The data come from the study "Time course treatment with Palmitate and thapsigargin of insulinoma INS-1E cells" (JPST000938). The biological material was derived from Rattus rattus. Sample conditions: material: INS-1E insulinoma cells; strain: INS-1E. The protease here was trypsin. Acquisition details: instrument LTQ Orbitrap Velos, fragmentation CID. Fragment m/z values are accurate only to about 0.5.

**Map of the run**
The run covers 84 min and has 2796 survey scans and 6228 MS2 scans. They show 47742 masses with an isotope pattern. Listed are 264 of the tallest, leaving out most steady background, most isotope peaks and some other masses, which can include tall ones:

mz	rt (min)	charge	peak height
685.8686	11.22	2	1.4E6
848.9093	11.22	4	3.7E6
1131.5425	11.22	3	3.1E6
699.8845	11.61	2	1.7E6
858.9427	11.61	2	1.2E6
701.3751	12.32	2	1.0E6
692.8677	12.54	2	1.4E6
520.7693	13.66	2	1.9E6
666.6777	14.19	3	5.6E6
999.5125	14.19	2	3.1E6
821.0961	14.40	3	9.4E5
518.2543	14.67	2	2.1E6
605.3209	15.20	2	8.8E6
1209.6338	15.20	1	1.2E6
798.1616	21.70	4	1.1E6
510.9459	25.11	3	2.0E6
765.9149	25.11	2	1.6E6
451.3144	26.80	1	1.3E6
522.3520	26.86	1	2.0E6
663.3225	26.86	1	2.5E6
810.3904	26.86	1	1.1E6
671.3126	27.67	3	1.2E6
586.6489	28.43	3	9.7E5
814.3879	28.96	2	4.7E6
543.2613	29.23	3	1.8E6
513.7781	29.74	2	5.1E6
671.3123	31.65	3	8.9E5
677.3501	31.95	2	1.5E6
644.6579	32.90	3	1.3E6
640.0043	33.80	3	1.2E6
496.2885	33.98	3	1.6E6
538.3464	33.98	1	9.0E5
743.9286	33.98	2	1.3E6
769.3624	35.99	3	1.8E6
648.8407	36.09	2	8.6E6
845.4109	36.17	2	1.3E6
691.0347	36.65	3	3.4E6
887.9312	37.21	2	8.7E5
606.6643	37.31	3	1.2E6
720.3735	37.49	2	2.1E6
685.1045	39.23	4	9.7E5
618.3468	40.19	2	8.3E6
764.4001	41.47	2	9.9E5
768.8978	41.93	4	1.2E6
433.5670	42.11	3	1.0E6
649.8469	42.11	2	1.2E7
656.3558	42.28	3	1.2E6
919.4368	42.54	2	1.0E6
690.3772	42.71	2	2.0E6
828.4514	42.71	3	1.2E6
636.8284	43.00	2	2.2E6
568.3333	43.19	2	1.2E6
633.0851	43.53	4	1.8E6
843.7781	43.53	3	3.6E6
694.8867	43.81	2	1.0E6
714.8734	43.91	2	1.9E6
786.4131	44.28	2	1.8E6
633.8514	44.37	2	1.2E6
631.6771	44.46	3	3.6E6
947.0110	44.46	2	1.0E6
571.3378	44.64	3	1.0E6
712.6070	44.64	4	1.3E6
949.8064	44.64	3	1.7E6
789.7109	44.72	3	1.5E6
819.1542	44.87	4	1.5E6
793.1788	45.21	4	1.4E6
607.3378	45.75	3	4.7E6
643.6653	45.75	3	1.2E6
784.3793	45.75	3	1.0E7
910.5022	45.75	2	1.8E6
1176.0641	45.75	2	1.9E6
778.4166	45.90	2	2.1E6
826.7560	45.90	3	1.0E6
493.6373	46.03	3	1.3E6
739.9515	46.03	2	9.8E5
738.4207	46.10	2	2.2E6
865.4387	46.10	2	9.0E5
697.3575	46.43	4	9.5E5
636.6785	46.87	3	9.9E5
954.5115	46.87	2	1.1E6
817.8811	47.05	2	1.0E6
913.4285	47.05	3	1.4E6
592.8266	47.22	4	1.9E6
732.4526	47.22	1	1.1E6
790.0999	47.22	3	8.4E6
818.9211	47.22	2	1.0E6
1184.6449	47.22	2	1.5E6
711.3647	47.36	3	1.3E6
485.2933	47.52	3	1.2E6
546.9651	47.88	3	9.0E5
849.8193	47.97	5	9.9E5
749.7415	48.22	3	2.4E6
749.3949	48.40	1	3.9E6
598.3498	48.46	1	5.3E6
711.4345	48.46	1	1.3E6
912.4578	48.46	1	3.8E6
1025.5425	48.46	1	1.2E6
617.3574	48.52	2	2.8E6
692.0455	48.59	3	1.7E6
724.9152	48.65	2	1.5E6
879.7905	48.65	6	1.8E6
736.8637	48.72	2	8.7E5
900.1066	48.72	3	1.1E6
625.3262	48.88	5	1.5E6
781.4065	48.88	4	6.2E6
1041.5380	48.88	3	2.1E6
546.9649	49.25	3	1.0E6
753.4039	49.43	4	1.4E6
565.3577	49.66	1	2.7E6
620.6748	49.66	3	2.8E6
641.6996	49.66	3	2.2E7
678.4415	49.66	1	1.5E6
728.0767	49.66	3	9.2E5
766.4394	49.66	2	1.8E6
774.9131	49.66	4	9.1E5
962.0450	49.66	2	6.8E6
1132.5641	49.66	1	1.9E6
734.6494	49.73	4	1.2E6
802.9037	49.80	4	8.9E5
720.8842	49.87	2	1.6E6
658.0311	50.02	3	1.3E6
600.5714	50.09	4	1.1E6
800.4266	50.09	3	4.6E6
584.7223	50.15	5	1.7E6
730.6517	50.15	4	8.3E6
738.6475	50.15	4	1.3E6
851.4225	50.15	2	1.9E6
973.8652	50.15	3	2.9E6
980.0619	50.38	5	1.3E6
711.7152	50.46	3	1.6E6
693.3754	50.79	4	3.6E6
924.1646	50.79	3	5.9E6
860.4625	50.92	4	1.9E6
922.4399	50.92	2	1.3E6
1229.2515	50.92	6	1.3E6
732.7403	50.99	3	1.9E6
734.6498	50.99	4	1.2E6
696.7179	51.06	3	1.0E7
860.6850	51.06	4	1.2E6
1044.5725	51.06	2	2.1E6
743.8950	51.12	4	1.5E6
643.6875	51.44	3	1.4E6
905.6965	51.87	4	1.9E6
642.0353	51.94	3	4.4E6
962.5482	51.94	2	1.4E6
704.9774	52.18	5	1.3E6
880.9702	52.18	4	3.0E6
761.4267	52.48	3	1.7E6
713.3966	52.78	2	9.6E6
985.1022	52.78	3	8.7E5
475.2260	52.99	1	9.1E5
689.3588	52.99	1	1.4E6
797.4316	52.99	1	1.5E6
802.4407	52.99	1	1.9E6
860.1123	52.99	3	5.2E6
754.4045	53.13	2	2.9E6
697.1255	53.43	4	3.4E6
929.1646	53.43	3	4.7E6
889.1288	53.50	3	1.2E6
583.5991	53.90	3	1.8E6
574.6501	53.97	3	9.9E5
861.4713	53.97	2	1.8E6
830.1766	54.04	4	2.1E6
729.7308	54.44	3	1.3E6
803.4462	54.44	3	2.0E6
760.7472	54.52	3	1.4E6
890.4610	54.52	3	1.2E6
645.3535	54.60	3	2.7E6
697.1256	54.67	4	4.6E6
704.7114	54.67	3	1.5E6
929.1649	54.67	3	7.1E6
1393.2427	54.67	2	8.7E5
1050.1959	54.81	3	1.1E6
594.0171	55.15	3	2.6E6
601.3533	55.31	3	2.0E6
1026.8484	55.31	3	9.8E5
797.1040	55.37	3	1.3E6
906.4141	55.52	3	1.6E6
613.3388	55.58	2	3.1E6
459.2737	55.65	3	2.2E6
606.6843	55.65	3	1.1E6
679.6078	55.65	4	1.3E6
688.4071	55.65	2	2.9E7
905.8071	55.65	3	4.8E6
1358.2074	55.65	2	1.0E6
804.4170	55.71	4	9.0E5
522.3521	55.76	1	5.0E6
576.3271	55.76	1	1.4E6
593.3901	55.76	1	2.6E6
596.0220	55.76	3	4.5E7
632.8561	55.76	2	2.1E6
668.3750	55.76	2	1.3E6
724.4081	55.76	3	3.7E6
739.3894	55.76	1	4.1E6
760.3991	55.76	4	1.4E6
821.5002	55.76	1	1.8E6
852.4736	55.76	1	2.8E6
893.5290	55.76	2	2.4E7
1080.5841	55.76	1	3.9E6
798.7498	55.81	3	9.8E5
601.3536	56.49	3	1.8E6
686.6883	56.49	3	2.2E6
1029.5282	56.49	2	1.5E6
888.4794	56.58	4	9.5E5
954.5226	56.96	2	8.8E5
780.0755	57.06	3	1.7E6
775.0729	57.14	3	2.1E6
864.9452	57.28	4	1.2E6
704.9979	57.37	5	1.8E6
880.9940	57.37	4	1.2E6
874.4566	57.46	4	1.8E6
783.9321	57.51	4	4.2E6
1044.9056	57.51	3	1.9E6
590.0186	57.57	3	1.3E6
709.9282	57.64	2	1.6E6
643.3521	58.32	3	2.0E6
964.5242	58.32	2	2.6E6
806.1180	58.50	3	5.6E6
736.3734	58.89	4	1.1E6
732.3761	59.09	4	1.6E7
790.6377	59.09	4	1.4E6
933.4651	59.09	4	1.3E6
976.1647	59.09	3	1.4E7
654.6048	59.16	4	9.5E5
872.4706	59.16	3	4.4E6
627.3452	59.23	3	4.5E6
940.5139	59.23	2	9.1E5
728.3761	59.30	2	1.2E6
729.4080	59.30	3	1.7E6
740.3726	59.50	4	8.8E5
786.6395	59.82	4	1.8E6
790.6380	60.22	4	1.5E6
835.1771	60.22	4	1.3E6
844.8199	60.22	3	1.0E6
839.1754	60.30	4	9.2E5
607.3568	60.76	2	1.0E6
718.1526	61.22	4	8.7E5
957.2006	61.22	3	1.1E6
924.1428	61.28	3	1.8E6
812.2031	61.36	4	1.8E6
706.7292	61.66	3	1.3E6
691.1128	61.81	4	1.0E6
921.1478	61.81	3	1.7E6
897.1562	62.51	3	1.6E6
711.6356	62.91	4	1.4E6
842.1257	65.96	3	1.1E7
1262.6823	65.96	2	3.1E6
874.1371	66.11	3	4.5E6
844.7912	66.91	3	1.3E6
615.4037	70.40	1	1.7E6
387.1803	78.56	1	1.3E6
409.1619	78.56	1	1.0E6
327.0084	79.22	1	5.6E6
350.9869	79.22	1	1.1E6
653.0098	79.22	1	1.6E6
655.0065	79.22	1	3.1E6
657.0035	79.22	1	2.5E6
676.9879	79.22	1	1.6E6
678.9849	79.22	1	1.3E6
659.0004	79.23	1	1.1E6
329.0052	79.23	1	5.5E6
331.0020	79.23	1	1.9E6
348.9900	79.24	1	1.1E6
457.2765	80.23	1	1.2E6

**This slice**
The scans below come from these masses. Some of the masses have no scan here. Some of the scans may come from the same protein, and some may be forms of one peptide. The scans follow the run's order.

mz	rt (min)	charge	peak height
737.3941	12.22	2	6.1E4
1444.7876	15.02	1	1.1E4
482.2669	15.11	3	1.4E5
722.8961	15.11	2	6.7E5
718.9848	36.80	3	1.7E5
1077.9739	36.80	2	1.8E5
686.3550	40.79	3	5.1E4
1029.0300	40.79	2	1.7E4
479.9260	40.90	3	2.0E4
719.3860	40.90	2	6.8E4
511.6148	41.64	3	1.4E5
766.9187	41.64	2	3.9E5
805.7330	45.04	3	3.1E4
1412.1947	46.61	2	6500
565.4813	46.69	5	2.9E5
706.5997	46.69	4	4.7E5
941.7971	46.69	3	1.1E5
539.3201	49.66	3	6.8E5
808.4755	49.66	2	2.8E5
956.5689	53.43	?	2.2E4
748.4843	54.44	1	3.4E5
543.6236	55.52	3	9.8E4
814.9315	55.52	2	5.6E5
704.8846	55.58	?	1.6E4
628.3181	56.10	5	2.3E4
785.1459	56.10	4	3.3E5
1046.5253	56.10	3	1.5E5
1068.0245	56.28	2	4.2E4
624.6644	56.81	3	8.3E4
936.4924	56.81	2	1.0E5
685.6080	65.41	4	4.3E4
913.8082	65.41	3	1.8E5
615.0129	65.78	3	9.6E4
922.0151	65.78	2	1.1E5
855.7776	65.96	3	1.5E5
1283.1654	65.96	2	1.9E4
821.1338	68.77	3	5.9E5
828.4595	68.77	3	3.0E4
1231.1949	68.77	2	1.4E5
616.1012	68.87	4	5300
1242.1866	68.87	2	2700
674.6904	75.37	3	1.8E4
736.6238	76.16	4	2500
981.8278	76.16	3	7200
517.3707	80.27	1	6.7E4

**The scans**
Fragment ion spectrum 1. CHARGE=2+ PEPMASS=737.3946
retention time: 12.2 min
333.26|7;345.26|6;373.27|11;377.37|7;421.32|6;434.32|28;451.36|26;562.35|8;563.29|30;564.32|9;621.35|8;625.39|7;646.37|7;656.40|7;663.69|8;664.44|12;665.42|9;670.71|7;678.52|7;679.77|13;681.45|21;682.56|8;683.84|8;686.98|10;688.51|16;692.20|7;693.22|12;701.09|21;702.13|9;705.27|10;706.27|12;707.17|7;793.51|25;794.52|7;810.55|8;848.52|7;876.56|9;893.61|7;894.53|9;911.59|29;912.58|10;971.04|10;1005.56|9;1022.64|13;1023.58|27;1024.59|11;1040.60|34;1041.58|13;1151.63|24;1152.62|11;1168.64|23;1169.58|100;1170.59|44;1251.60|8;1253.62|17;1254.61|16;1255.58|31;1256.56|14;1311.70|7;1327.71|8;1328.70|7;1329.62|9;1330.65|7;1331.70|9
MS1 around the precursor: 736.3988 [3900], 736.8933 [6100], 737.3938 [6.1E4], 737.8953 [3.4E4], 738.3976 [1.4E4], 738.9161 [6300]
Ions assigned:
b1: 434.32
y1: 451.36
y2-H2O: 562.35
b2: 563.29
b2 iso1: 564.32
b3-H2O: 646.37
b3: 664.44
y3: 681.45
y3 iso1: 682.56
b4 or y4-NH3: 793.51
y4: 810.55
b5-H2O: 876.56
y5-H2O: 893.61
b5: 894.53
y5: 911.59
y5 iso1: 912.58
b6-H2O: 1005.56
y6-H2O: 1022.64
b6: 1023.58
b6 iso1: 1024.59
y6: 1040.60
y6 iso1: 1041.58
Candidate: (+304.21)-EETETEK(+304.21)
Confidence: 0.99
Source protein: Proteasome activator complex subunit 4 (Psme4, A0A0G2KAX0, Rattus norvegicus)

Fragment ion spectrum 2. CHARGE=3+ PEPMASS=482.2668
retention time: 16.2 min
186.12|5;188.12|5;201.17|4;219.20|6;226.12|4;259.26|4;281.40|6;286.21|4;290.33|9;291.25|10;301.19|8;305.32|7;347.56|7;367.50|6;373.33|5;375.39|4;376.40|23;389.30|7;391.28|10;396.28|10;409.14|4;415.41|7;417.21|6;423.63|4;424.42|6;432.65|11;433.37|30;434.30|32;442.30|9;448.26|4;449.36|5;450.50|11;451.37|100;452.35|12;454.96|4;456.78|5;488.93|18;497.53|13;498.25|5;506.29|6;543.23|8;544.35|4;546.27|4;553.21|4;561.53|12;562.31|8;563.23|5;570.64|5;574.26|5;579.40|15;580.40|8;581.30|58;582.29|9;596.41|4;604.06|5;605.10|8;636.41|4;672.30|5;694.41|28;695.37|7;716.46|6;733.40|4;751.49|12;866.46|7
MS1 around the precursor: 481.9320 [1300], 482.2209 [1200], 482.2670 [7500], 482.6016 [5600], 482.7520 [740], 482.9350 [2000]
Ions assigned:
y2++: 290.33
b2++: 291.25
y4++: 376.40
b4-H2O++: 396.28
y5++: 432.65
b1: 434.30
y1: 451.37
y1 iso1: 452.35
b6-H2O++: 488.93
y6++: 506.29
y2: 579.40
y2 iso1: 580.40
b2: 581.30
b2 iso1: 582.29
y3: 636.41
b3: 694.41
b3 iso1: 695.37
y4: 751.49
b5: 866.46
Candidate: (+304.21)-EM(+15.99)LN(+0.98)GQK(+304.21)
Confidence: 0.98
Source protein: Glycerol-3-phosphate dehydrogenase [NAD(+)], cytoplasmic (Gpd1, O35077, Rattus norvegicus)

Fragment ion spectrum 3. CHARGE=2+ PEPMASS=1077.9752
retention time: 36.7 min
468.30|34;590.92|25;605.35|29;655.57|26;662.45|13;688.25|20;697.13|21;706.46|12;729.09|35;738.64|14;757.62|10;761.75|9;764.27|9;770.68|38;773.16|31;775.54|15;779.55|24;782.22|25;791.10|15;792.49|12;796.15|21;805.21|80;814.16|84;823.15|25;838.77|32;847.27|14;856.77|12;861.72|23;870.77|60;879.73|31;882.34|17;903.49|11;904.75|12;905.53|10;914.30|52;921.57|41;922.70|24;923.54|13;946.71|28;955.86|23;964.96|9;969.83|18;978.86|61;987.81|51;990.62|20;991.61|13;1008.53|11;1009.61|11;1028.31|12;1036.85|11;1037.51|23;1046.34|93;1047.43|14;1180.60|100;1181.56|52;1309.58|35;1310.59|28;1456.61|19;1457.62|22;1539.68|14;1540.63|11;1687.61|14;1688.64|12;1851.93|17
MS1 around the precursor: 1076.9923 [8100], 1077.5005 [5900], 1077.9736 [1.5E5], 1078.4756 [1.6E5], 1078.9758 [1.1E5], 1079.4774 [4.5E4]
Ions assigned:
b1: 468.30
b8++: 590.92
b2: 605.35
b9++: 655.57
b3: 706.46
b10++: 729.09
b4-H2O: 775.54
b11++: 779.55
b5-H2O: 903.49
b5: 921.57
b5 iso1: 922.70
b6-H2O: 990.62
b6-H2O iso1: 991.61
b6: 1008.53
a7: 1037.51
b8: 1180.60
b8 iso1: 1181.56
b9: 1309.58
b9 iso1: 1310.59
b10: 1456.61
b10 iso1: 1457.62
b11-H2O: 1539.68
y15: 1687.61
y15 iso1: 1688.64
Candidate: (+304.21)-YHTSQSGDEM(+15.99)TSLSEY
Confidence: 0.99
Source protein: Heat shock protein HSP 90-beta (Hsp90ab1, P34058, Rattus norvegicus)

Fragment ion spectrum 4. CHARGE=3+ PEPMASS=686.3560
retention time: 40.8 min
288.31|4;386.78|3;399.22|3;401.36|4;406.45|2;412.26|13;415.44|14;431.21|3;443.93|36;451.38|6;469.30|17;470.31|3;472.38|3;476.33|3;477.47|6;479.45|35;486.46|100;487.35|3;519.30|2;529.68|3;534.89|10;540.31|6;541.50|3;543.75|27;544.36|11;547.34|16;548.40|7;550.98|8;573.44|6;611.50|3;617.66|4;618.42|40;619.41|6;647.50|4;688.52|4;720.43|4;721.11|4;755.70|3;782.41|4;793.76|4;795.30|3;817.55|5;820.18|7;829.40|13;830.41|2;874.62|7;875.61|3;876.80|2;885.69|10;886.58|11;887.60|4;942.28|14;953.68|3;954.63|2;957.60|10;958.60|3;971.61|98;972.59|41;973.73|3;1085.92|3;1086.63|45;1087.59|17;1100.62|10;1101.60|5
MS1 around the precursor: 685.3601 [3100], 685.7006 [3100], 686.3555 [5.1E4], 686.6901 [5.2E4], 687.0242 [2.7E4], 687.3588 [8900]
Ions assigned:
y2: 288.31
b8++: 415.44
b9++: 443.93
y4: 472.38
b3: 476.33
b10++: 479.45
y9++: 486.46
b11-H2O++: 534.89
b11++: 543.75
b4: 547.34
b4 iso1: 548.40
y10++: 550.98
y5: 573.44
b5: 618.42
b5 iso1: 619.41
y6: 688.52
y15++: 720.43
y7: 817.55
y8: 874.62
y8 iso1: 875.61
b18++: 885.69
b9: 886.58
b9 iso1: 887.60
b19++: 942.28
b10: 957.60
b10 iso1: 958.60
y9: 971.61
y9 iso1: 972.59
b11: 1086.63
b11 iso1: 1087.59
y10: 1100.62
y10 iso1: 1101.60
Candidate: (+304.21)-GGGAAGPGGAEPGEDTALLR
Confidence: 0.99
Source protein: Histone-lysine N-methyltransferase 2B (Kmt2b, A0A0G2K1E3, Rattus norvegicus)

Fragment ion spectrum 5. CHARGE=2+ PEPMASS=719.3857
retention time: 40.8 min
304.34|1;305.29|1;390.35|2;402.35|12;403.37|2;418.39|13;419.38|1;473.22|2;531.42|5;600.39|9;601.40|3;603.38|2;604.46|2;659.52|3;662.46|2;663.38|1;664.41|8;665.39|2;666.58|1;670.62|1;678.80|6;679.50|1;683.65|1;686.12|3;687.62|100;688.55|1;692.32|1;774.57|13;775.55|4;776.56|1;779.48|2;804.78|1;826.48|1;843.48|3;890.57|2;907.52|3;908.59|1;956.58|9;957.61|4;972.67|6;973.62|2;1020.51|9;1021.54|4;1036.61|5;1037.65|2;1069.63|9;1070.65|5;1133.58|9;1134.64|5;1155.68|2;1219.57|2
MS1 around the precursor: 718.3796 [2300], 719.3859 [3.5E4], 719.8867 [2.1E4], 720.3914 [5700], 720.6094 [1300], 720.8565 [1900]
Ions assigned:
y3: 402.35
y3 iso1: 403.37
b1: 418.39
b1 iso1: 419.38
b2: 531.42
b3: 659.52
y5: 664.41
y5 iso1: 665.39
b4: 774.57
b4 iso1: 775.55
y7: 907.52
y7 iso1: 908.59
y8: 1020.51
y8 iso1: 1021.54
b6: 1036.61
b6 iso1: 1037.65
Candidate: (+304.21)-LLQDM(+15.99)DINR
Confidence: 0.98
Source protein: Lipopolysaccharide-responsive and beige-like anchor protein (Lrba, A0A0G2JYR4, Rattus norvegicus)

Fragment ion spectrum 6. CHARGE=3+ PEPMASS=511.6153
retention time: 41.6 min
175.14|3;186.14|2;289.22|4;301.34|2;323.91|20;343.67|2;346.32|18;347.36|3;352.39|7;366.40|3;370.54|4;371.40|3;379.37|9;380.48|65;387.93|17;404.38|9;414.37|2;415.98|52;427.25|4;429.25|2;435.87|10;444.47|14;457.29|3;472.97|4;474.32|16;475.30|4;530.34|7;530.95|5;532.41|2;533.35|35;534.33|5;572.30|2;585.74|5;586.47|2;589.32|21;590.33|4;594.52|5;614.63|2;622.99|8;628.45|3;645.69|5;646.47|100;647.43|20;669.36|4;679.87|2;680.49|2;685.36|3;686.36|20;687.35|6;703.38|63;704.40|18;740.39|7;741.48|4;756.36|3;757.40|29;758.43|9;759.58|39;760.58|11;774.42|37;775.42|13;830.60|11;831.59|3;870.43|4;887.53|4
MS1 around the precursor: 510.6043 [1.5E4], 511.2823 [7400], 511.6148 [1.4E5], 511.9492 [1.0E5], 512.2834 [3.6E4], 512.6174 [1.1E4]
Ions assigned:
y1: 175.14
y2: 289.22
b3++: 323.91
y3: 346.32
y6++: 352.39
b4++: 380.48
y7++: 387.93
b1: 404.38
b5++: 415.98
y8++: 444.47
y4-NH3: 457.29
b6++: 472.97
y4: 474.32
y4 iso1: 475.30
b7++: 530.34
b2: 533.35
b2 iso1: 534.33
y5: 589.32
y5 iso1: 590.33
b8++: 594.52
b9++: 622.99
b3-H2O: 628.45
b3: 646.47
b3 iso1: 647.43
y6-H2O: 685.36
y6-NH3: 686.36
y6-NH3 iso1: 687.35
y6: 703.38
y6 iso1: 704.40
y7-H2O: 756.36
y7-NH3: 757.40
y7-NH3 iso1: 758.43
b4: 759.58
b4 iso1: 760.58
y7: 774.42
y7 iso1: 775.42
b5: 830.60
b5 iso1: 831.59
y8: 887.53
Candidate: (+304.21)-VEIIANDQGNR
Confidence: 0.99
Source protein: Heat shock cognate 71 kDa protein (Hspa8, P63018, Rattus norvegicus) (or a close relative)

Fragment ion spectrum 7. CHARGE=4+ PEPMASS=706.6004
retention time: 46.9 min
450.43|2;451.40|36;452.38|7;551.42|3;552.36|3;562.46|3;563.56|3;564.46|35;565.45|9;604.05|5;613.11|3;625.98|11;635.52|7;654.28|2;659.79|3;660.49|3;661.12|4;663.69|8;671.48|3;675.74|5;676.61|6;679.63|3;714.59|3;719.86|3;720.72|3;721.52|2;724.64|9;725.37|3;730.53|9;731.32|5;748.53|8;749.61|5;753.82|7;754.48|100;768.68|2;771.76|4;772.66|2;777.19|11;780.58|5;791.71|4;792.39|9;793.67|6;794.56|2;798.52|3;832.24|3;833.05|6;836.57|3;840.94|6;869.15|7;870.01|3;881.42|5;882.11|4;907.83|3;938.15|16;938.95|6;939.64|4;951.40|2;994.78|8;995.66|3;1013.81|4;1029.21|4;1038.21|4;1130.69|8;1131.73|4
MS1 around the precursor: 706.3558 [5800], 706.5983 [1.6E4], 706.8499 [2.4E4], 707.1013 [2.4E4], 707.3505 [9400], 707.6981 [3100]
Ions assigned:
y1: 451.40
y1 iso1: 452.38
y2: 564.46
y2 iso1: 565.45
b14+++: 625.98
y3: 635.52
b15+++: 663.69
b17+++: 730.53
b18+++: 754.48
y5: 836.57
b14++: 938.15
b18++: 1130.69
Candidate: (+304.21)-GHDDLGDHYLDC(+57.02)GDLSNALK(+304.21)
Confidence: 0.99
Source protein: COP9 signalosome complex subunit 1 (Gps1, P97834, Rattus norvegicus)

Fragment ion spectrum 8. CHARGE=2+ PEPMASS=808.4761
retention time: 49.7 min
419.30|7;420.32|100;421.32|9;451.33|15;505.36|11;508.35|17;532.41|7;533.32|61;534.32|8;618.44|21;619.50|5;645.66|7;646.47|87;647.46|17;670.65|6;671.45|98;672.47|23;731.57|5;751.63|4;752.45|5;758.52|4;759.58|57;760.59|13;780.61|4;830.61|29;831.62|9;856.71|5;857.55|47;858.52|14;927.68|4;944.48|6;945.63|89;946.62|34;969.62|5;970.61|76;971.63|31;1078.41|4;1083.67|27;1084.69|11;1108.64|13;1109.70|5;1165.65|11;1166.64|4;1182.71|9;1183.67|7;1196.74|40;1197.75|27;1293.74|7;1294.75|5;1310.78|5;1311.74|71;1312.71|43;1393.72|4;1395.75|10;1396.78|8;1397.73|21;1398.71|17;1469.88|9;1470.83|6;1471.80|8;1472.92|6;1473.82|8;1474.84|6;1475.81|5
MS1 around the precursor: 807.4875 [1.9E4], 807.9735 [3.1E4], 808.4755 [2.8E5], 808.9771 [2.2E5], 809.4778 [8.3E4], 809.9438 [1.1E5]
Ions assigned:
b1: 420.32
b1 iso1: 421.32
y1: 451.33
a2: 505.36
y2: 508.35
b2: 533.32
b2 iso1: 534.32
a3: 618.44
b3: 646.47
b3 iso1: 647.46
y3: 671.45
y3 iso1: 672.47
a4: 731.57
b4: 759.58
b4 iso1: 760.59
b5: 830.61
b5 iso1: 831.62
y5: 857.55
y5 iso1: 858.52
b6-H2O: 927.68
b6: 945.63
b6 iso1: 946.62
y6: 970.61
y6 iso1: 971.63
y7: 1083.67
y7 iso1: 1084.69
b7: 1108.64
b7 iso1: 1109.70
b8: 1165.65
b8 iso1: 1166.64
y8: 1196.74
y8 iso1: 1197.75
Candidate: (+304.21)-DLILADYGK(+304.21)
Confidence: 0.99
Source protein: Pre-mRNA-processing-splicing factor 8 (Prpf8, G3V6H2, Rattus norvegicus)

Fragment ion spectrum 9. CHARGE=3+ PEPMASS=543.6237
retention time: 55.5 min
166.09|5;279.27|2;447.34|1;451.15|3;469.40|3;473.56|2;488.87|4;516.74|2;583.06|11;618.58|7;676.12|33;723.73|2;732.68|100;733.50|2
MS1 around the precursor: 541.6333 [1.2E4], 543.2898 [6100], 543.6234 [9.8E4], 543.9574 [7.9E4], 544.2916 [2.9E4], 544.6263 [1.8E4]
Ions assigned:
y1: 166.09
y2: 279.27
b5++: 469.40
b7++: 583.06
b9++: 676.12
b10++: 732.68
Candidate: (+304.21)-ARFEELNADLF
Confidence: 0.99
Source protein: Heat shock cognate 71 kDa protein (Hspa8, P63018, Rattus norvegicus) (or a close relative)

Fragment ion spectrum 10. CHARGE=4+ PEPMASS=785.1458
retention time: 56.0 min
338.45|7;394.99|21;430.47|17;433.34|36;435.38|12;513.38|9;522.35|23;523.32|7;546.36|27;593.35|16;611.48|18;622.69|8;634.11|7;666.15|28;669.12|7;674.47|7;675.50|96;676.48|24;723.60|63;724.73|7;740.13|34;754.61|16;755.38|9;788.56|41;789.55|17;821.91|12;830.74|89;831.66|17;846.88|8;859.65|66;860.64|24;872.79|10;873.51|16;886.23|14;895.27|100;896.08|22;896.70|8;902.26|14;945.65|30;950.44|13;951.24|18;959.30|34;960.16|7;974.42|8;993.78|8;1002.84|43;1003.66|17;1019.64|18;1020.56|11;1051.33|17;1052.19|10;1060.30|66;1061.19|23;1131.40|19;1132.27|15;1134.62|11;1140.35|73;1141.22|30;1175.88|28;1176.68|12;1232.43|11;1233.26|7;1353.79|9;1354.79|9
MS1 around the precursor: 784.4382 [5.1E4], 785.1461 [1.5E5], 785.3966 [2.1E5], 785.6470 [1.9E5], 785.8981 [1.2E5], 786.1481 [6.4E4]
Ions assigned:
b3++: 338.45
b4++: 394.99
b5++: 430.47
b1: 433.34
y3: 435.38
y6++: 513.38
y4: 522.35
y4 iso1: 523.32
b2: 546.36
y5: 593.35
b8++: 611.48
y7++: 622.69
y8++: 666.15
y14+++: 669.12
b3: 675.50
b3 iso1: 676.48
y9++: 723.60
b10++: 740.13
b4: 788.56
b4 iso1: 789.55
y11++: 830.74
b12++: 846.88
b5: 859.65
b5 iso1: 860.64
y12++: 895.27
y13++: 959.30
y14-H2O++: 993.78
y14++: 1002.84
b6: 1019.64
b6 iso1: 1020.56
y15++: 1060.30
b7: 1134.62
y16++: 1140.35
y17++: 1175.88
y18++: 1232.43
Candidate: (+304.21)-QIELAC(+57.02)DSQEDVDSW(+31.99)K(+304.21)ASFLR
Confidence: 0.90
Source protein: Dynamin-2 (Dnm2, P39052, Rattus norvegicus)

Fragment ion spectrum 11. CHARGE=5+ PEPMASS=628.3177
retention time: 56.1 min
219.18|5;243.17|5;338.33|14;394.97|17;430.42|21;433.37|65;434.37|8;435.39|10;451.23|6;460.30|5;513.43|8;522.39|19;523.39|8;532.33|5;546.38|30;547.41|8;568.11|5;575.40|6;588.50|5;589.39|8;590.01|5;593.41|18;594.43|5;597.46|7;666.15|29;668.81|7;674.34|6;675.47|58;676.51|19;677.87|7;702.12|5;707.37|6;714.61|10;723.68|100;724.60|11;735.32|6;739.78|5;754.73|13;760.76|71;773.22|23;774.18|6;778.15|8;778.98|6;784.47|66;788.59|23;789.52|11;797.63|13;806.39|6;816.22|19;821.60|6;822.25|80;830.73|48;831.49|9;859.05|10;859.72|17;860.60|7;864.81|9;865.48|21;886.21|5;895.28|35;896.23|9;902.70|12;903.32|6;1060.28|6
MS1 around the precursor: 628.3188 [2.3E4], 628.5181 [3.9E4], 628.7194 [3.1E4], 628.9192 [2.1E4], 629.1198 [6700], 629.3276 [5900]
The same neutral mass as scan 10, at another charge and at about the same time. The peaks in common include scan 10's y4, y5, y6++, y8++, y9++, y11++, y12++ and y15++.
Ions assigned:
b3++: 338.33
b4++: 394.97
b5++: 430.42
b1: 433.37
b1 iso1: 434.37
y3: 435.39
y6++: 513.43
y4: 522.39
y4 iso1: 523.39
b2: 546.38
b2 iso1: 547.41
y5-H2O: 575.40
y5: 593.41
y5 iso1: 594.43
y8++: 666.15
b3: 675.47
b3 iso1: 676.51
y9++: 723.68
y16+++: 760.76
y10++: 773.22
y17+++: 784.47
b4: 788.59
b4 iso1: 789.52
b11++: 797.63
y11++: 830.73
b5: 859.72
b5 iso1: 860.60
y19+++: 864.81
y12++: 895.28
y20+++: 902.70
y15++: 1060.28
Candidate: (+304.21)-QIELAC(+57.02)DSQEDVDSW(+31.99)K(+304.21)ASFLR
Confidence: 0.85
Alternatives: something unlisted - 0.15
Source protein: Dynamin-2 (Dnm2, P39052, Rattus norvegicus)

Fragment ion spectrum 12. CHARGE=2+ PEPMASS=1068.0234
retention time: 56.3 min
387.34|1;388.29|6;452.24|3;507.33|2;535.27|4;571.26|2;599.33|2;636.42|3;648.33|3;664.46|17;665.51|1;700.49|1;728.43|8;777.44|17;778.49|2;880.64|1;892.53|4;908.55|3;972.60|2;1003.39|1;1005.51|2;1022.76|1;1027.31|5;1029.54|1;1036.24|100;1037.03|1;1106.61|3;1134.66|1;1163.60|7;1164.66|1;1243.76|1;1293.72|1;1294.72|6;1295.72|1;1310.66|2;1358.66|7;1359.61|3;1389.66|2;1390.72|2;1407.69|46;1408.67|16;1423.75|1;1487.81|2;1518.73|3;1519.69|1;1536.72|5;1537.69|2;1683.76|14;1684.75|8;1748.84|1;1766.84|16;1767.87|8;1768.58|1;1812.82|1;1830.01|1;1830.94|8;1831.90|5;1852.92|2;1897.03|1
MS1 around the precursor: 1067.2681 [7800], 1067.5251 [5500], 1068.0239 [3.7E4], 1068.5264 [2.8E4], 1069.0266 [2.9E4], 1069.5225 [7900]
Ions assigned:
b1: 452.24
b2: 599.33
y5: 648.33
b3: 728.43
y6: 777.44
y6 iso1: 778.49
y7: 892.53
y8: 1005.51
b6: 1029.54
y9: 1106.61
y10: 1163.60
y10 iso1: 1164.66
b9: 1358.66
b9 iso1: 1359.61
y12: 1407.69
y12 iso1: 1408.67
y13-H2O: 1518.73
y13: 1536.72
y13 iso1: 1537.69
y14: 1683.76
y14 iso1: 1684.75
Candidate: (+304.21)-M(+15.99)FEPFGTIDEC(+57.02)TVLR
Confidence: 0.99
Source protein: CUGBP Elav-like family member 3 (Celf3, A0A8I6AGJ7, Rattus norvegicus)

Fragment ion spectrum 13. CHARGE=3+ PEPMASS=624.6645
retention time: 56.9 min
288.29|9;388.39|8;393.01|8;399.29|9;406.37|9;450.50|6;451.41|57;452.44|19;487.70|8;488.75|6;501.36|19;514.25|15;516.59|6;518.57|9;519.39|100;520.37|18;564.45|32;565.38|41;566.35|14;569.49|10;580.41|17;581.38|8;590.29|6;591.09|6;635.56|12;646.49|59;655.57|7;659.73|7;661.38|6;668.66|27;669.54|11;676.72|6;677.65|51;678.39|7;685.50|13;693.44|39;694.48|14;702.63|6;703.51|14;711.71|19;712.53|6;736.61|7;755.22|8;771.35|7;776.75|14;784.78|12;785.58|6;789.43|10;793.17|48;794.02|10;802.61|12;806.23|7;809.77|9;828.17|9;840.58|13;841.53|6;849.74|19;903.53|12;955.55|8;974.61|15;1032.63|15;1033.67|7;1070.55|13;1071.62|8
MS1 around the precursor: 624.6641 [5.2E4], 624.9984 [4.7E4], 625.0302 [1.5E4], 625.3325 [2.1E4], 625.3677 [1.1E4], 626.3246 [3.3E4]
Ions assigned:
y2: 288.29
b1: 406.37
b6-H2O++: 450.50
y3: 451.41
y3 iso1: 452.44
b2-H2O: 501.36
b2: 519.39
b2 iso1: 520.37
y4: 565.38
y4 iso1: 566.35
b8++: 590.29
y11++: 677.65
b4-H2O: 685.50
y5: 693.44
y5 iso1: 694.48
b4: 703.51
b10++: 711.71
b11++: 793.17
b5: 802.61
y6 or b12-H2O++: 840.58
b12++: 849.74
y7: 955.55
b7: 1032.63
b7 iso1: 1033.67
y8: 1070.55
y8 iso1: 1071.62
Candidate: (+304.21)-TIPSVDDFQNYLR
Confidence: 0.99
Source protein: Ras and Rab interactor 2 (Rin2, A0ABK0LNS3, Rattus norvegicus)

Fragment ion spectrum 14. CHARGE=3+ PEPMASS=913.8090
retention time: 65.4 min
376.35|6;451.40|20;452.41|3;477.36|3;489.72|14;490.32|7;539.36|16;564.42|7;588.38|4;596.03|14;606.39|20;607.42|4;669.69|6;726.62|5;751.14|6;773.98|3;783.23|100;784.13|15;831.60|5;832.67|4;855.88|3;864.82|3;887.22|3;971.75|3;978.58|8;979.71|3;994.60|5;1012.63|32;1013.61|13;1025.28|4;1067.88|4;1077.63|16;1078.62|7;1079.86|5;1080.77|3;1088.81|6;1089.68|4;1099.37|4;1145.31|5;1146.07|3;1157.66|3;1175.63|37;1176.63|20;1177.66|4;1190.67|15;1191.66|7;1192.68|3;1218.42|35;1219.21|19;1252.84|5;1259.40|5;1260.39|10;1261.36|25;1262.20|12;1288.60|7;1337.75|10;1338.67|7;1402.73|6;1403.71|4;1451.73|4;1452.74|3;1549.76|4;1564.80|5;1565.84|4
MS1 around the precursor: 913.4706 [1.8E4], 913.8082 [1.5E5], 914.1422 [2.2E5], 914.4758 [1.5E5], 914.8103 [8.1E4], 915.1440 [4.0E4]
Ions assigned:
b1: 376.35
y1: 451.40
y1 iso1: 452.41
b2: 477.36
b6++: 489.72
b7++: 539.36
y2: 564.42
b8++: 596.03
b3: 606.39
b3 iso1: 607.42
b10++: 726.62
b11-H2O++: 773.98
b11++: 783.23
b5: 831.60
b6: 978.58
y5-H2O: 994.60
y5: 1012.63
y5 iso1: 1013.61
b7: 1077.63
b7 iso1: 1078.62
b16++: 1145.31
y6-H2O: 1157.66
y6: 1175.63
y6 iso1: 1176.63
b8: 1190.67
b8 iso1: 1191.66
y7: 1288.60
b9: 1337.75
b9 iso1: 1338.67
y8: 1402.73
y8 iso1: 1403.71
b10: 1451.73
b10 iso1: 1452.74
y9: 1549.76
b11: 1564.80
b11 iso1: 1565.84
Candidate: (+304.21)-ATEPQM(+15.99)VLFNLYDDW(+31.99)LK(+304.21)
Confidence: 0.80
Alternatives: (+304.21)-ATEP(+15.99)QMVLFNLYDDW(+31.99)LK(+304.21) - 0.10
Source protein: Pre-mRNA-processing-splicing factor 8 (Prpf8, G3V6H2, Rattus norvegicus)

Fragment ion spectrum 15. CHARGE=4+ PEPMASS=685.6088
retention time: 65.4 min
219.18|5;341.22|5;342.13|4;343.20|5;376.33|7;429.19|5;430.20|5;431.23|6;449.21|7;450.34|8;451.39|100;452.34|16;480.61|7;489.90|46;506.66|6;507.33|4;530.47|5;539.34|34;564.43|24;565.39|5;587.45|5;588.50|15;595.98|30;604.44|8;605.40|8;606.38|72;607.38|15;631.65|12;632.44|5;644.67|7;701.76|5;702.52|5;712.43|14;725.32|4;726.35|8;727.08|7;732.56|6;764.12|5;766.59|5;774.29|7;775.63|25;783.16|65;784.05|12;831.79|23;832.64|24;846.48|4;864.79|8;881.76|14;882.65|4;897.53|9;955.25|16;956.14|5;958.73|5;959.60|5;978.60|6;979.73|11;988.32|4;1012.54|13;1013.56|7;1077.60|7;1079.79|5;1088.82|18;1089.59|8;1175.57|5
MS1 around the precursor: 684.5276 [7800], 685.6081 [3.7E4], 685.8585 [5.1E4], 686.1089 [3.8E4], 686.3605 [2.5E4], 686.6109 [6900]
Ions assigned:
b1: 376.33
y1: 451.39
y1 iso1: 452.34
b6++: 489.90
b7++: 539.34
y2: 564.43
y2 iso1: 565.39
b8++: 595.98
b3: 606.38
b3 iso1: 607.38
y9++: 775.63
b11++: 783.16
y10++: 831.79
b12++: 864.79
y11++: 881.76
y4: 897.53
y12++: 955.25
b6: 978.60
b14++: 979.73
y5: 1012.54
y5 iso1: 1013.56
b7: 1077.60
b15++: 1088.82
y6: 1175.57
Candidate: (+304.21)-ATEPQM(+15.99)VLFNLYDDW(+31.99)LK(+304.21)
Confidence: 0.70
Alternatives: (+304.21)-ATEP(+15.99)QMVLFNLYDDW(+31.99)LK(+304.21) - 0.15
Source protein: Pre-mRNA-processing-splicing factor 8 (Prpf8, G3V6H2, Rattus norvegicus)

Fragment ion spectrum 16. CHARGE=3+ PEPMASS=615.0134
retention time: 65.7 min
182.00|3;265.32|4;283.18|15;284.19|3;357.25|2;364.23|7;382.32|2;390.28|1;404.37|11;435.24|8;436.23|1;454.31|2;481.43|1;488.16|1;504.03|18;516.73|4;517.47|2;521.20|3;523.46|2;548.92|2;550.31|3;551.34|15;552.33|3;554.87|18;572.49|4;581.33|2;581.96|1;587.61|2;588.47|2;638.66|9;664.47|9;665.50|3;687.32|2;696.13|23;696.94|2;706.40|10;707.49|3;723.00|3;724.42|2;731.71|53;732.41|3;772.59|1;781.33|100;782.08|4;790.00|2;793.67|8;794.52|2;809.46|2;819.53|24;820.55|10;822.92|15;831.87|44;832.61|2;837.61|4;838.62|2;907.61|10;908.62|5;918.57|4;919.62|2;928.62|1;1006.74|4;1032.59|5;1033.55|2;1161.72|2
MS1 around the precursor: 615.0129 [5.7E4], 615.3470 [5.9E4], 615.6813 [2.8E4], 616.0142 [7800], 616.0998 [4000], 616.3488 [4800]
Ions assigned:
b2++ or y2++: 283.18
b7-H2O++: 551.34
y7-H2O++: 581.33
b3: 664.47
b3 iso1: 665.50
y3-H2O: 706.40
b5: 907.61
b5 iso1: 908.62
y5-H2O: 918.57
y5-H2O iso1: 919.62
Candidate: (+304.21)-M(+15.99)LVRSPDC(+57.02)IK(+304.21)
Confidence: 0.90
Source protein: Neurobeachin-like 2 (Nbeal2, A0A8I6A0G8, Rattus norvegicus)

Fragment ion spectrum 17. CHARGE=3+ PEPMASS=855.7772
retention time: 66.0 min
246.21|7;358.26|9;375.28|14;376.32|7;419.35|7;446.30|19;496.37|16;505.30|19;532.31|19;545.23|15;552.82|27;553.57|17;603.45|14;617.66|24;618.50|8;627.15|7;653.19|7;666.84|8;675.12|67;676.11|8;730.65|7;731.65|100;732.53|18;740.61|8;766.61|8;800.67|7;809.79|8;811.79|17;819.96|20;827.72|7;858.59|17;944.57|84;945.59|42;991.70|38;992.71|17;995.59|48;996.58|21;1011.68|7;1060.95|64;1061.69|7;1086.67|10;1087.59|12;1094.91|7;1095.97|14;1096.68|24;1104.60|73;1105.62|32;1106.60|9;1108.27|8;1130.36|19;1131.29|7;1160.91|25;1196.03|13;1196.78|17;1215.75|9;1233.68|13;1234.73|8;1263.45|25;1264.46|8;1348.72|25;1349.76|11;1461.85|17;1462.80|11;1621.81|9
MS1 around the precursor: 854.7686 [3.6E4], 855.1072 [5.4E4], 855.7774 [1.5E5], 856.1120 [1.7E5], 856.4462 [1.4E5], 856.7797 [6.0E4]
Ions assigned:
y2: 246.21
y3-NH3: 358.26
y3: 375.28
b1: 419.35
y4: 446.30
b6++: 496.37
b2: 532.31
y5: 545.23
y10++: 552.82
b3: 603.45
b8++: 617.66
y12++: 666.84
b9++: 675.12
b11++: 811.79
b5-NH3: 827.72
y9: 944.57
y9 iso1: 945.59
b6: 991.70
b6 iso1: 992.71
b16++: 1060.95
b17++: 1095.97
y10: 1104.60
y10 iso1: 1105.62
b18++: 1160.91
b19++: 1196.03
b8-H2O: 1215.75
b8: 1233.68
b8 iso1: 1234.73
b9: 1348.72
b9 iso1: 1349.76
b10 or y13: 1461.85
b11: 1621.81
Candidate: (+304.21)-NLAQIFLEDLC(+57.02)SPSQVAEAR
Confidence: 0.99
Source protein: Armadillo repeat containing 7 (Armc7, A0ABK0LQ73, Rattus norvegicus)

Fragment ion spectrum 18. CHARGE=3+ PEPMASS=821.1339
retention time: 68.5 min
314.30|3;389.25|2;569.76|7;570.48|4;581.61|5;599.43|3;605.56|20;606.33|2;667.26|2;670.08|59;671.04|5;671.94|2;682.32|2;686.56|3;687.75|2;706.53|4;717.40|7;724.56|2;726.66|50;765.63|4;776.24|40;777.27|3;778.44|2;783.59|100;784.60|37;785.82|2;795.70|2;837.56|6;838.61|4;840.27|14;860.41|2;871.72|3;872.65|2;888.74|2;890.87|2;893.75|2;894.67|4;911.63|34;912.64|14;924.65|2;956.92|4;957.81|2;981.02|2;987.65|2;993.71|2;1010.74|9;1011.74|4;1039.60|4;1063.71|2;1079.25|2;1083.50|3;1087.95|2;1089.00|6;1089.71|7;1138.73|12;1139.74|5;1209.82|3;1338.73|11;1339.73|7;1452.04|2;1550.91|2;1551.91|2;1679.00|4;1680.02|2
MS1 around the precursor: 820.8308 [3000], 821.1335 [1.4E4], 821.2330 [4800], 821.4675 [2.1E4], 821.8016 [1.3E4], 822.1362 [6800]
Ions assigned:
y3: 389.25
y5: 599.43
b8++: 605.56
b9++: 670.08
y6: 686.56
b10-H2O++: 717.40
b10++: 726.66
y7-H2O: 765.63
b11++: 776.24
y7: 783.59
y7 iso1: 784.60
b12++: 840.27
y8-NH3: 894.67
y8: 911.63
y8 iso1: 912.64
b5: 924.65
y9: 1010.74
y9 iso1: 1011.74
b6: 1039.60
b17++: 1087.95
b7: 1138.73
b7 iso1: 1139.74
b8: 1209.82
b9: 1338.73
b9 iso1: 1339.73
b11: 1550.91
b11 iso1: 1551.91
b12: 1679.00
b12 iso1: 1680.02
Candidate: (+304.21)-YLTLEDVAELVQPSPLTLR
Confidence: 0.99
Source protein: Tripeptidyl-peptidase 1 (Tpp1, Q9EQV6, Rattus norvegicus)

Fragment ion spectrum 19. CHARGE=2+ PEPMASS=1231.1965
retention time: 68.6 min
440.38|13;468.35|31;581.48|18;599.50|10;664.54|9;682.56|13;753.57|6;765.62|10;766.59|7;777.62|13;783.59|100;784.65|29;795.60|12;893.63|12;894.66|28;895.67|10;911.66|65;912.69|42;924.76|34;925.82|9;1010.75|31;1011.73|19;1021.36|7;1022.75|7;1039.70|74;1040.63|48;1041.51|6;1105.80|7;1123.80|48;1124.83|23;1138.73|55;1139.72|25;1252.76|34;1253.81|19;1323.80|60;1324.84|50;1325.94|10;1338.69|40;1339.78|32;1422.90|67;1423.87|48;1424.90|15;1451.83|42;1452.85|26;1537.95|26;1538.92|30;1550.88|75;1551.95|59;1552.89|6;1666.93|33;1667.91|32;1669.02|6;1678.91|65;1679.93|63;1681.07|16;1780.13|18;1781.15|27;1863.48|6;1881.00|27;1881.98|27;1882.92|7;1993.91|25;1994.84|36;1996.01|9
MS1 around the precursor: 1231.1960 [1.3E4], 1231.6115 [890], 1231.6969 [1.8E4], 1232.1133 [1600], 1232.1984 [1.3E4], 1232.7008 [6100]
Same neutral mass as scan 18, in a different charge state and at about the same time. Recurring here: that scan's b7, b9, b11, b12, y5, y7, y8 and y9.
Ions assigned:
a1: 440.38
b1: 468.35
b2: 581.48
y5: 599.50
b3-H2O: 664.54
b3: 682.56
y7-H2O: 765.62
b4-H2O: 777.62
y7: 783.59
y7 iso1: 784.65
b4: 795.60
y8-H2O: 893.63
y8-NH3: 894.66
y8-NH3 iso1: 895.67
y8: 911.66
y8 iso1: 912.69
b5: 924.76
b5 iso1: 925.82
y9: 1010.75
y9 iso1: 1011.73
b6-NH3: 1022.75
b6: 1039.70
b6 iso1: 1040.63
y10-H2O: 1105.80
y10: 1123.80
y10 iso1: 1124.83
b7: 1138.73
b7 iso1: 1139.72
y11: 1252.76
y11 iso1: 1253.81
y12: 1323.80
y12 iso1: 1324.84
b9: 1338.69
b9 iso1: 1339.78
y13: 1422.90
y13 iso1: 1423.87
b10: 1451.83
b10 iso1: 1452.85
y14: 1537.95
y14 iso1: 1538.92
b11: 1550.88
b11 iso1: 1551.95
y15: 1666.93
y15 iso1: 1667.91
b12: 1678.91
b12 iso1: 1679.93
y16: 1780.13
y17: 1881.00
y17 iso1: 1881.98
Candidate: (+304.21)-YLTLEDVAELVQPSPLTLR
Confidence: 0.99
Source protein: Tripeptidyl-peptidase 1 (Tpp1, Q9EQV6, Rattus norvegicus)

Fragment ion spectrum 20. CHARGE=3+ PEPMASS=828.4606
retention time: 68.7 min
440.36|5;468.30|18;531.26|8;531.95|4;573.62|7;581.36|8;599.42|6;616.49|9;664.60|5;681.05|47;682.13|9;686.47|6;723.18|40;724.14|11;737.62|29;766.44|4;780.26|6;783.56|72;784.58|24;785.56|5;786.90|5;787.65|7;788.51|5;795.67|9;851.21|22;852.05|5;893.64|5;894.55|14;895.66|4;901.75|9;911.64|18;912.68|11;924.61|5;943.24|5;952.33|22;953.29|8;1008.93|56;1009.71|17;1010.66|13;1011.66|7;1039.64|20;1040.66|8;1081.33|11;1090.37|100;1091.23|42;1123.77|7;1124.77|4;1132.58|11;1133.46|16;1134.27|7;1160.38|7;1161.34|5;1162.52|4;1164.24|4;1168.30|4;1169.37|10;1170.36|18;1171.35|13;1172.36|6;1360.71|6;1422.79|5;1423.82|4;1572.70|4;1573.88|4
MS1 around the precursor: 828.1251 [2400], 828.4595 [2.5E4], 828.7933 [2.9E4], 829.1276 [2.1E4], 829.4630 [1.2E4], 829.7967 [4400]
Compared with scan 18, the neutral mass is about 21.98 Da heavier. Shared peaks include scan 18's b5, y5, y6, y7 and y8. Shifted by that mass, divided by the ion's charge: that scan's b8++ to 616.49, b9 to 1360.71, b9++ to 681.05, b10++ to 737.62, b11 to 1572.70.
Ions assigned:
a1: 440.36
b1: 468.30
b2 or y5-H2O: 581.36
y5: 599.42
b8++: 616.49
b3-H2O: 664.60
b9++: 681.05
y6: 686.47
b10++: 737.62
y7-NH3: 766.44
y7: 783.56
y7 iso1: 784.58
b11++: 786.90
b4: 795.67
b12++: 851.21
y8-H2O: 893.64
y8-NH3: 894.55
y8-NH3 iso1: 895.66
y16++: 901.75
y8: 911.64
y8 iso1: 912.68
b5: 924.61
y17++: 952.33
y18++: 1008.93
y10: 1123.77
y10 iso1: 1124.77
a7: 1132.58
b9: 1360.71
y13: 1422.79
y13 iso1: 1423.82
b11: 1572.70
b11 iso1: 1573.88
Candidate: (+304.21)-YLTLEDVAELVQPSPLTLR + a sodium ion in place of a proton (+21.982 Da) (site open)
Confidence: 0.90
Source protein: Tripeptidyl-peptidase 1 (Tpp1, Q9EQV6, Rattus norvegicus)

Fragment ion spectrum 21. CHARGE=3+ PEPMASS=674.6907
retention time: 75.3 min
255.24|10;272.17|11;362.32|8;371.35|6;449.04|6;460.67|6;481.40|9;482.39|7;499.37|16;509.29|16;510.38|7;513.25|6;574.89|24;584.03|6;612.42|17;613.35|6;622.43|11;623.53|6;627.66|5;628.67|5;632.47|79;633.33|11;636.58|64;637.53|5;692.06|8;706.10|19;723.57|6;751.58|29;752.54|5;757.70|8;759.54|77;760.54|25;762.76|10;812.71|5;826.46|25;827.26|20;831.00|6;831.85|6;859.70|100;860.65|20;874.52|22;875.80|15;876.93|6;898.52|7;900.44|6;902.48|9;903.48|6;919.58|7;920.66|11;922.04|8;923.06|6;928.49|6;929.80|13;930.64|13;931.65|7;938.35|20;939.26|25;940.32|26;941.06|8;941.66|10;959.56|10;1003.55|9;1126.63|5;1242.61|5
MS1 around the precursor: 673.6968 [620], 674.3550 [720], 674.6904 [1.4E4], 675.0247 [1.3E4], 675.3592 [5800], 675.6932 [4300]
Ions assigned: no ion series assigned
Candidate: unknown

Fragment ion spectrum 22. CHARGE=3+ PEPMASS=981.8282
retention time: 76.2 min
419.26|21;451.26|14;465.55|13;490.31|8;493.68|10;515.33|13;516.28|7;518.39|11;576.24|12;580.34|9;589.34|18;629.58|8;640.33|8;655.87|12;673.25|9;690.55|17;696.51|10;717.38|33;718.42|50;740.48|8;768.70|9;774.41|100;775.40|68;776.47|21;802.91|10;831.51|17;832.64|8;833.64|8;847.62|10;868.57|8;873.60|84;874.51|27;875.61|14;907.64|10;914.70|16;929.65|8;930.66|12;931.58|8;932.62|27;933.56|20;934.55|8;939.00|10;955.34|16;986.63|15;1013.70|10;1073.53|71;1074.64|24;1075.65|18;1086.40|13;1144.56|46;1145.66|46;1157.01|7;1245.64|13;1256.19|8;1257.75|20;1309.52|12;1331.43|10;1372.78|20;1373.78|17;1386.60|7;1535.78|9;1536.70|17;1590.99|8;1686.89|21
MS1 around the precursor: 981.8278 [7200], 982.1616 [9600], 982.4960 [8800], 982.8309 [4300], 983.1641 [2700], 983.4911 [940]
Ions assigned:
b1: 419.26
y3: 451.26
a2: 490.31
b2: 518.39
y4: 580.34
b3: 589.34
y11++: 629.58
y5: 717.38
b4: 718.42
y13++: 768.70
y6: 774.41
b5: 831.51
b5 iso1: 832.64
y7: 873.60
y7 iso1: 874.51
b6: 932.62
b6 iso1: 933.56
y8: 986.63
b7-H2O: 1013.70
y9: 1073.53
y9 iso1: 1074.64
y10: 1144.56
y11: 1257.75
y12: 1372.78
y12 iso1: 1373.78
y13: 1535.78
b12: 1686.89
Candidate: (+304.21)-NVAELTVM(+31.99)DVYDIASLVGHEFER
Confidence: 0.90
Source protein: RILP-like protein 1 (Rilpl1, D3ZUQ0, Rattus norvegicus)

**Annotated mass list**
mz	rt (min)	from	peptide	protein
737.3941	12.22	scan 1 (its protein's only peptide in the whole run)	(+304.21)-EETETEK(+304.21)	Psme4 (rests on one peptide)
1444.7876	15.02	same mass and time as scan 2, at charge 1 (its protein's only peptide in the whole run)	(+304.21)-EM(+15.99)LN(+0.98)GQK(+304.21)	Gpd1 (rests on one peptide)
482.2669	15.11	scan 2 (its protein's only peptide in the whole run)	(+304.21)-EM(+15.99)LN(+0.98)GQK(+304.21)	Gpd1 (rests on one peptide)
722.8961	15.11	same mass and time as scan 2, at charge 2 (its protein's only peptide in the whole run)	(+304.21)-EM(+15.99)LN(+0.98)GQK(+304.21)	Gpd1 (rests on one peptide)
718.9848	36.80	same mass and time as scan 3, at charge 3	(+304.21)-YHTSQSGDEM(+15.99)TSLSEY	Hsp90ab1
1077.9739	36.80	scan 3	(+304.21)-YHTSQSGDEM(+15.99)TSLSEY	Hsp90ab1
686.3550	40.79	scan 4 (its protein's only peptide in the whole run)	(+304.21)-GGGAAGPGGAEPGEDTALLR	Kmt2b (rests on one peptide)
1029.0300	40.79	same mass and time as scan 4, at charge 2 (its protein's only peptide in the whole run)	(+304.21)-GGGAAGPGGAEPGEDTALLR	Kmt2b (rests on one peptide)
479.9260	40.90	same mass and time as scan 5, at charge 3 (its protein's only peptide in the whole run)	(+304.21)-LLQDM(+15.99)DINR	Lrba (rests on one peptide)
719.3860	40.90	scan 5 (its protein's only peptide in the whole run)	(+304.21)-LLQDM(+15.99)DINR	Lrba (rests on one peptide)
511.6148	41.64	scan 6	(+304.21)-VEIIANDQGNR	Hspa8 (or a close relative)
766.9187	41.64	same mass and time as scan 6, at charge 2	(+304.21)-VEIIANDQGNR	Hspa8 (or a close relative)
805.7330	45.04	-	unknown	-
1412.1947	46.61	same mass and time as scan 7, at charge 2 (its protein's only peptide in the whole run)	(+304.21)-GHDDLGDHYLDC(+57.02)GDLSNALK(+304.21)	Gps1 (rests on one peptide)
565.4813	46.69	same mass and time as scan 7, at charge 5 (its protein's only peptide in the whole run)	(+304.21)-GHDDLGDHYLDC(+57.02)GDLSNALK(+304.21)	Gps1 (rests on one peptide)
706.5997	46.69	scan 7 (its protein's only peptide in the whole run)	(+304.21)-GHDDLGDHYLDC(+57.02)GDLSNALK(+304.21)	Gps1 (rests on one peptide)
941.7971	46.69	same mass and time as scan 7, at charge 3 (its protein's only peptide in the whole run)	(+304.21)-GHDDLGDHYLDC(+57.02)GDLSNALK(+304.21)	Gps1 (rests on one peptide)
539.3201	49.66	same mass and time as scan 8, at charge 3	(+304.21)-DLILADYGK(+304.21)	Prpf8
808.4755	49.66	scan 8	(+304.21)-DLILADYGK(+304.21)	Prpf8
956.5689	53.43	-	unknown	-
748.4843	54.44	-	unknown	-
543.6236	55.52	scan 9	(+304.21)-ARFEELNADLF	Hspa8 (or a close relative)
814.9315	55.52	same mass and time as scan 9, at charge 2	(+304.21)-ARFEELNADLF	Hspa8 (or a close relative)
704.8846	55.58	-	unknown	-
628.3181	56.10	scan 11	(+304.21)-QIELAC(+57.02)DSQEDVDSW(+31.99)K(+304.21)ASFLR	Dnm2
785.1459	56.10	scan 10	(+304.21)-QIELAC(+57.02)DSQEDVDSW(+31.99)K(+304.21)ASFLR	Dnm2
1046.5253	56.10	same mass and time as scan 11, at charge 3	(+304.21)-QIELAC(+57.02)DSQEDVDSW(+31.99)K(+304.21)ASFLR	Dnm2
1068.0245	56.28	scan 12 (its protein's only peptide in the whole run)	(+304.21)-M(+15.99)FEPFGTIDEC(+57.02)TVLR	Celf3 (rests on one peptide)
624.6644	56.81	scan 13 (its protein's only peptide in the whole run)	(+304.21)-TIPSVDDFQNYLR	Rin2 (rests on one peptide)
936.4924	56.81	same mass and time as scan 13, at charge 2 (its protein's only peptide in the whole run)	(+304.21)-TIPSVDDFQNYLR	Rin2 (rests on one peptide)
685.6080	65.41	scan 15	(+304.21)-ATEPQM(+15.99)VLFNLYDDW(+31.99)LK(+304.21) (site uncertain)	Prpf8
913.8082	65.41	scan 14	(+304.21)-ATEPQM(+15.99)VLFNLYDDW(+31.99)LK(+304.21) (site uncertain)	Prpf8
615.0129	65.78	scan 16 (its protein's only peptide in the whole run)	(+304.21)-M(+15.99)LVRSPDC(+57.02)IK(+304.21)	Nbeal2 (rests on one peptide)
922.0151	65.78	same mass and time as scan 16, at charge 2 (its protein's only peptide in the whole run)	(+304.21)-M(+15.99)LVRSPDC(+57.02)IK(+304.21)	Nbeal2 (rests on one peptide)
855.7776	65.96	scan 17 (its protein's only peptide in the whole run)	(+304.21)-NLAQIFLEDLC(+57.02)SPSQVAEAR	Armc7 (rests on one peptide)
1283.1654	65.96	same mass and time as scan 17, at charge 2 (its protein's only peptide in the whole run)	(+304.21)-NLAQIFLEDLC(+57.02)SPSQVAEAR	Armc7 (rests on one peptide)
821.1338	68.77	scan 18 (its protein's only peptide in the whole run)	(+304.21)-YLTLEDVAELVQPSPLTLR	Tpp1 (rests on one peptide)
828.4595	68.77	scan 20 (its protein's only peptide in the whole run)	(+304.21)-YLTLEDVAELVQPSPLTLR and a sodium ion in place of a proton (+21.982 Da), position not fixed by the fragments	Tpp1 (rests on one peptide)
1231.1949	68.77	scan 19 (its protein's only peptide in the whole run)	(+304.21)-YLTLEDVAELVQPSPLTLR	Tpp1 (rests on one peptide)
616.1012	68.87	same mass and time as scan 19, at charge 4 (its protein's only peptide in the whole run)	(+304.21)-YLTLEDVAELVQPSPLTLR	Tpp1 (rests on one peptide)
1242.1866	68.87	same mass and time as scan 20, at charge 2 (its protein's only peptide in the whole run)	(+304.21)-YLTLEDVAELVQPSPLTLR plus a sodium ion in place of a proton (+21.982 Da), site not determined	Tpp1 (rests on one peptide)
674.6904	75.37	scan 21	unknown	-
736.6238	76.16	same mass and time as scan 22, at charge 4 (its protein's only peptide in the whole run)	(+304.21)-NVAELTVM(+31.99)DVYDIASLVGHEFER	Rilpl1 (rests on one peptide)
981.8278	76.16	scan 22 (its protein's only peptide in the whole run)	(+304.21)-NVAELTVM(+31.99)DVYDIASLVGHEFER	Rilpl1 (rests on one peptide)
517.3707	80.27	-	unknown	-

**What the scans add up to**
- Scans 6 and 9: 2 peptides of Heat shock cognate 71 kDa protein (Hspa8, P63018, Rattus norvegicus). These scans cover residues 26-36 and 300-310 of its 646 residues. Each could also come from a close relative.
- Scans 8, 14 and 15: 2 peptides of Pre-mRNA-processing-splicing factor 8 (Prpf8, G3V6H2, Rattus norvegicus). These scans cover residues 1909-1925 and 1985-1993 of its 2335 residues.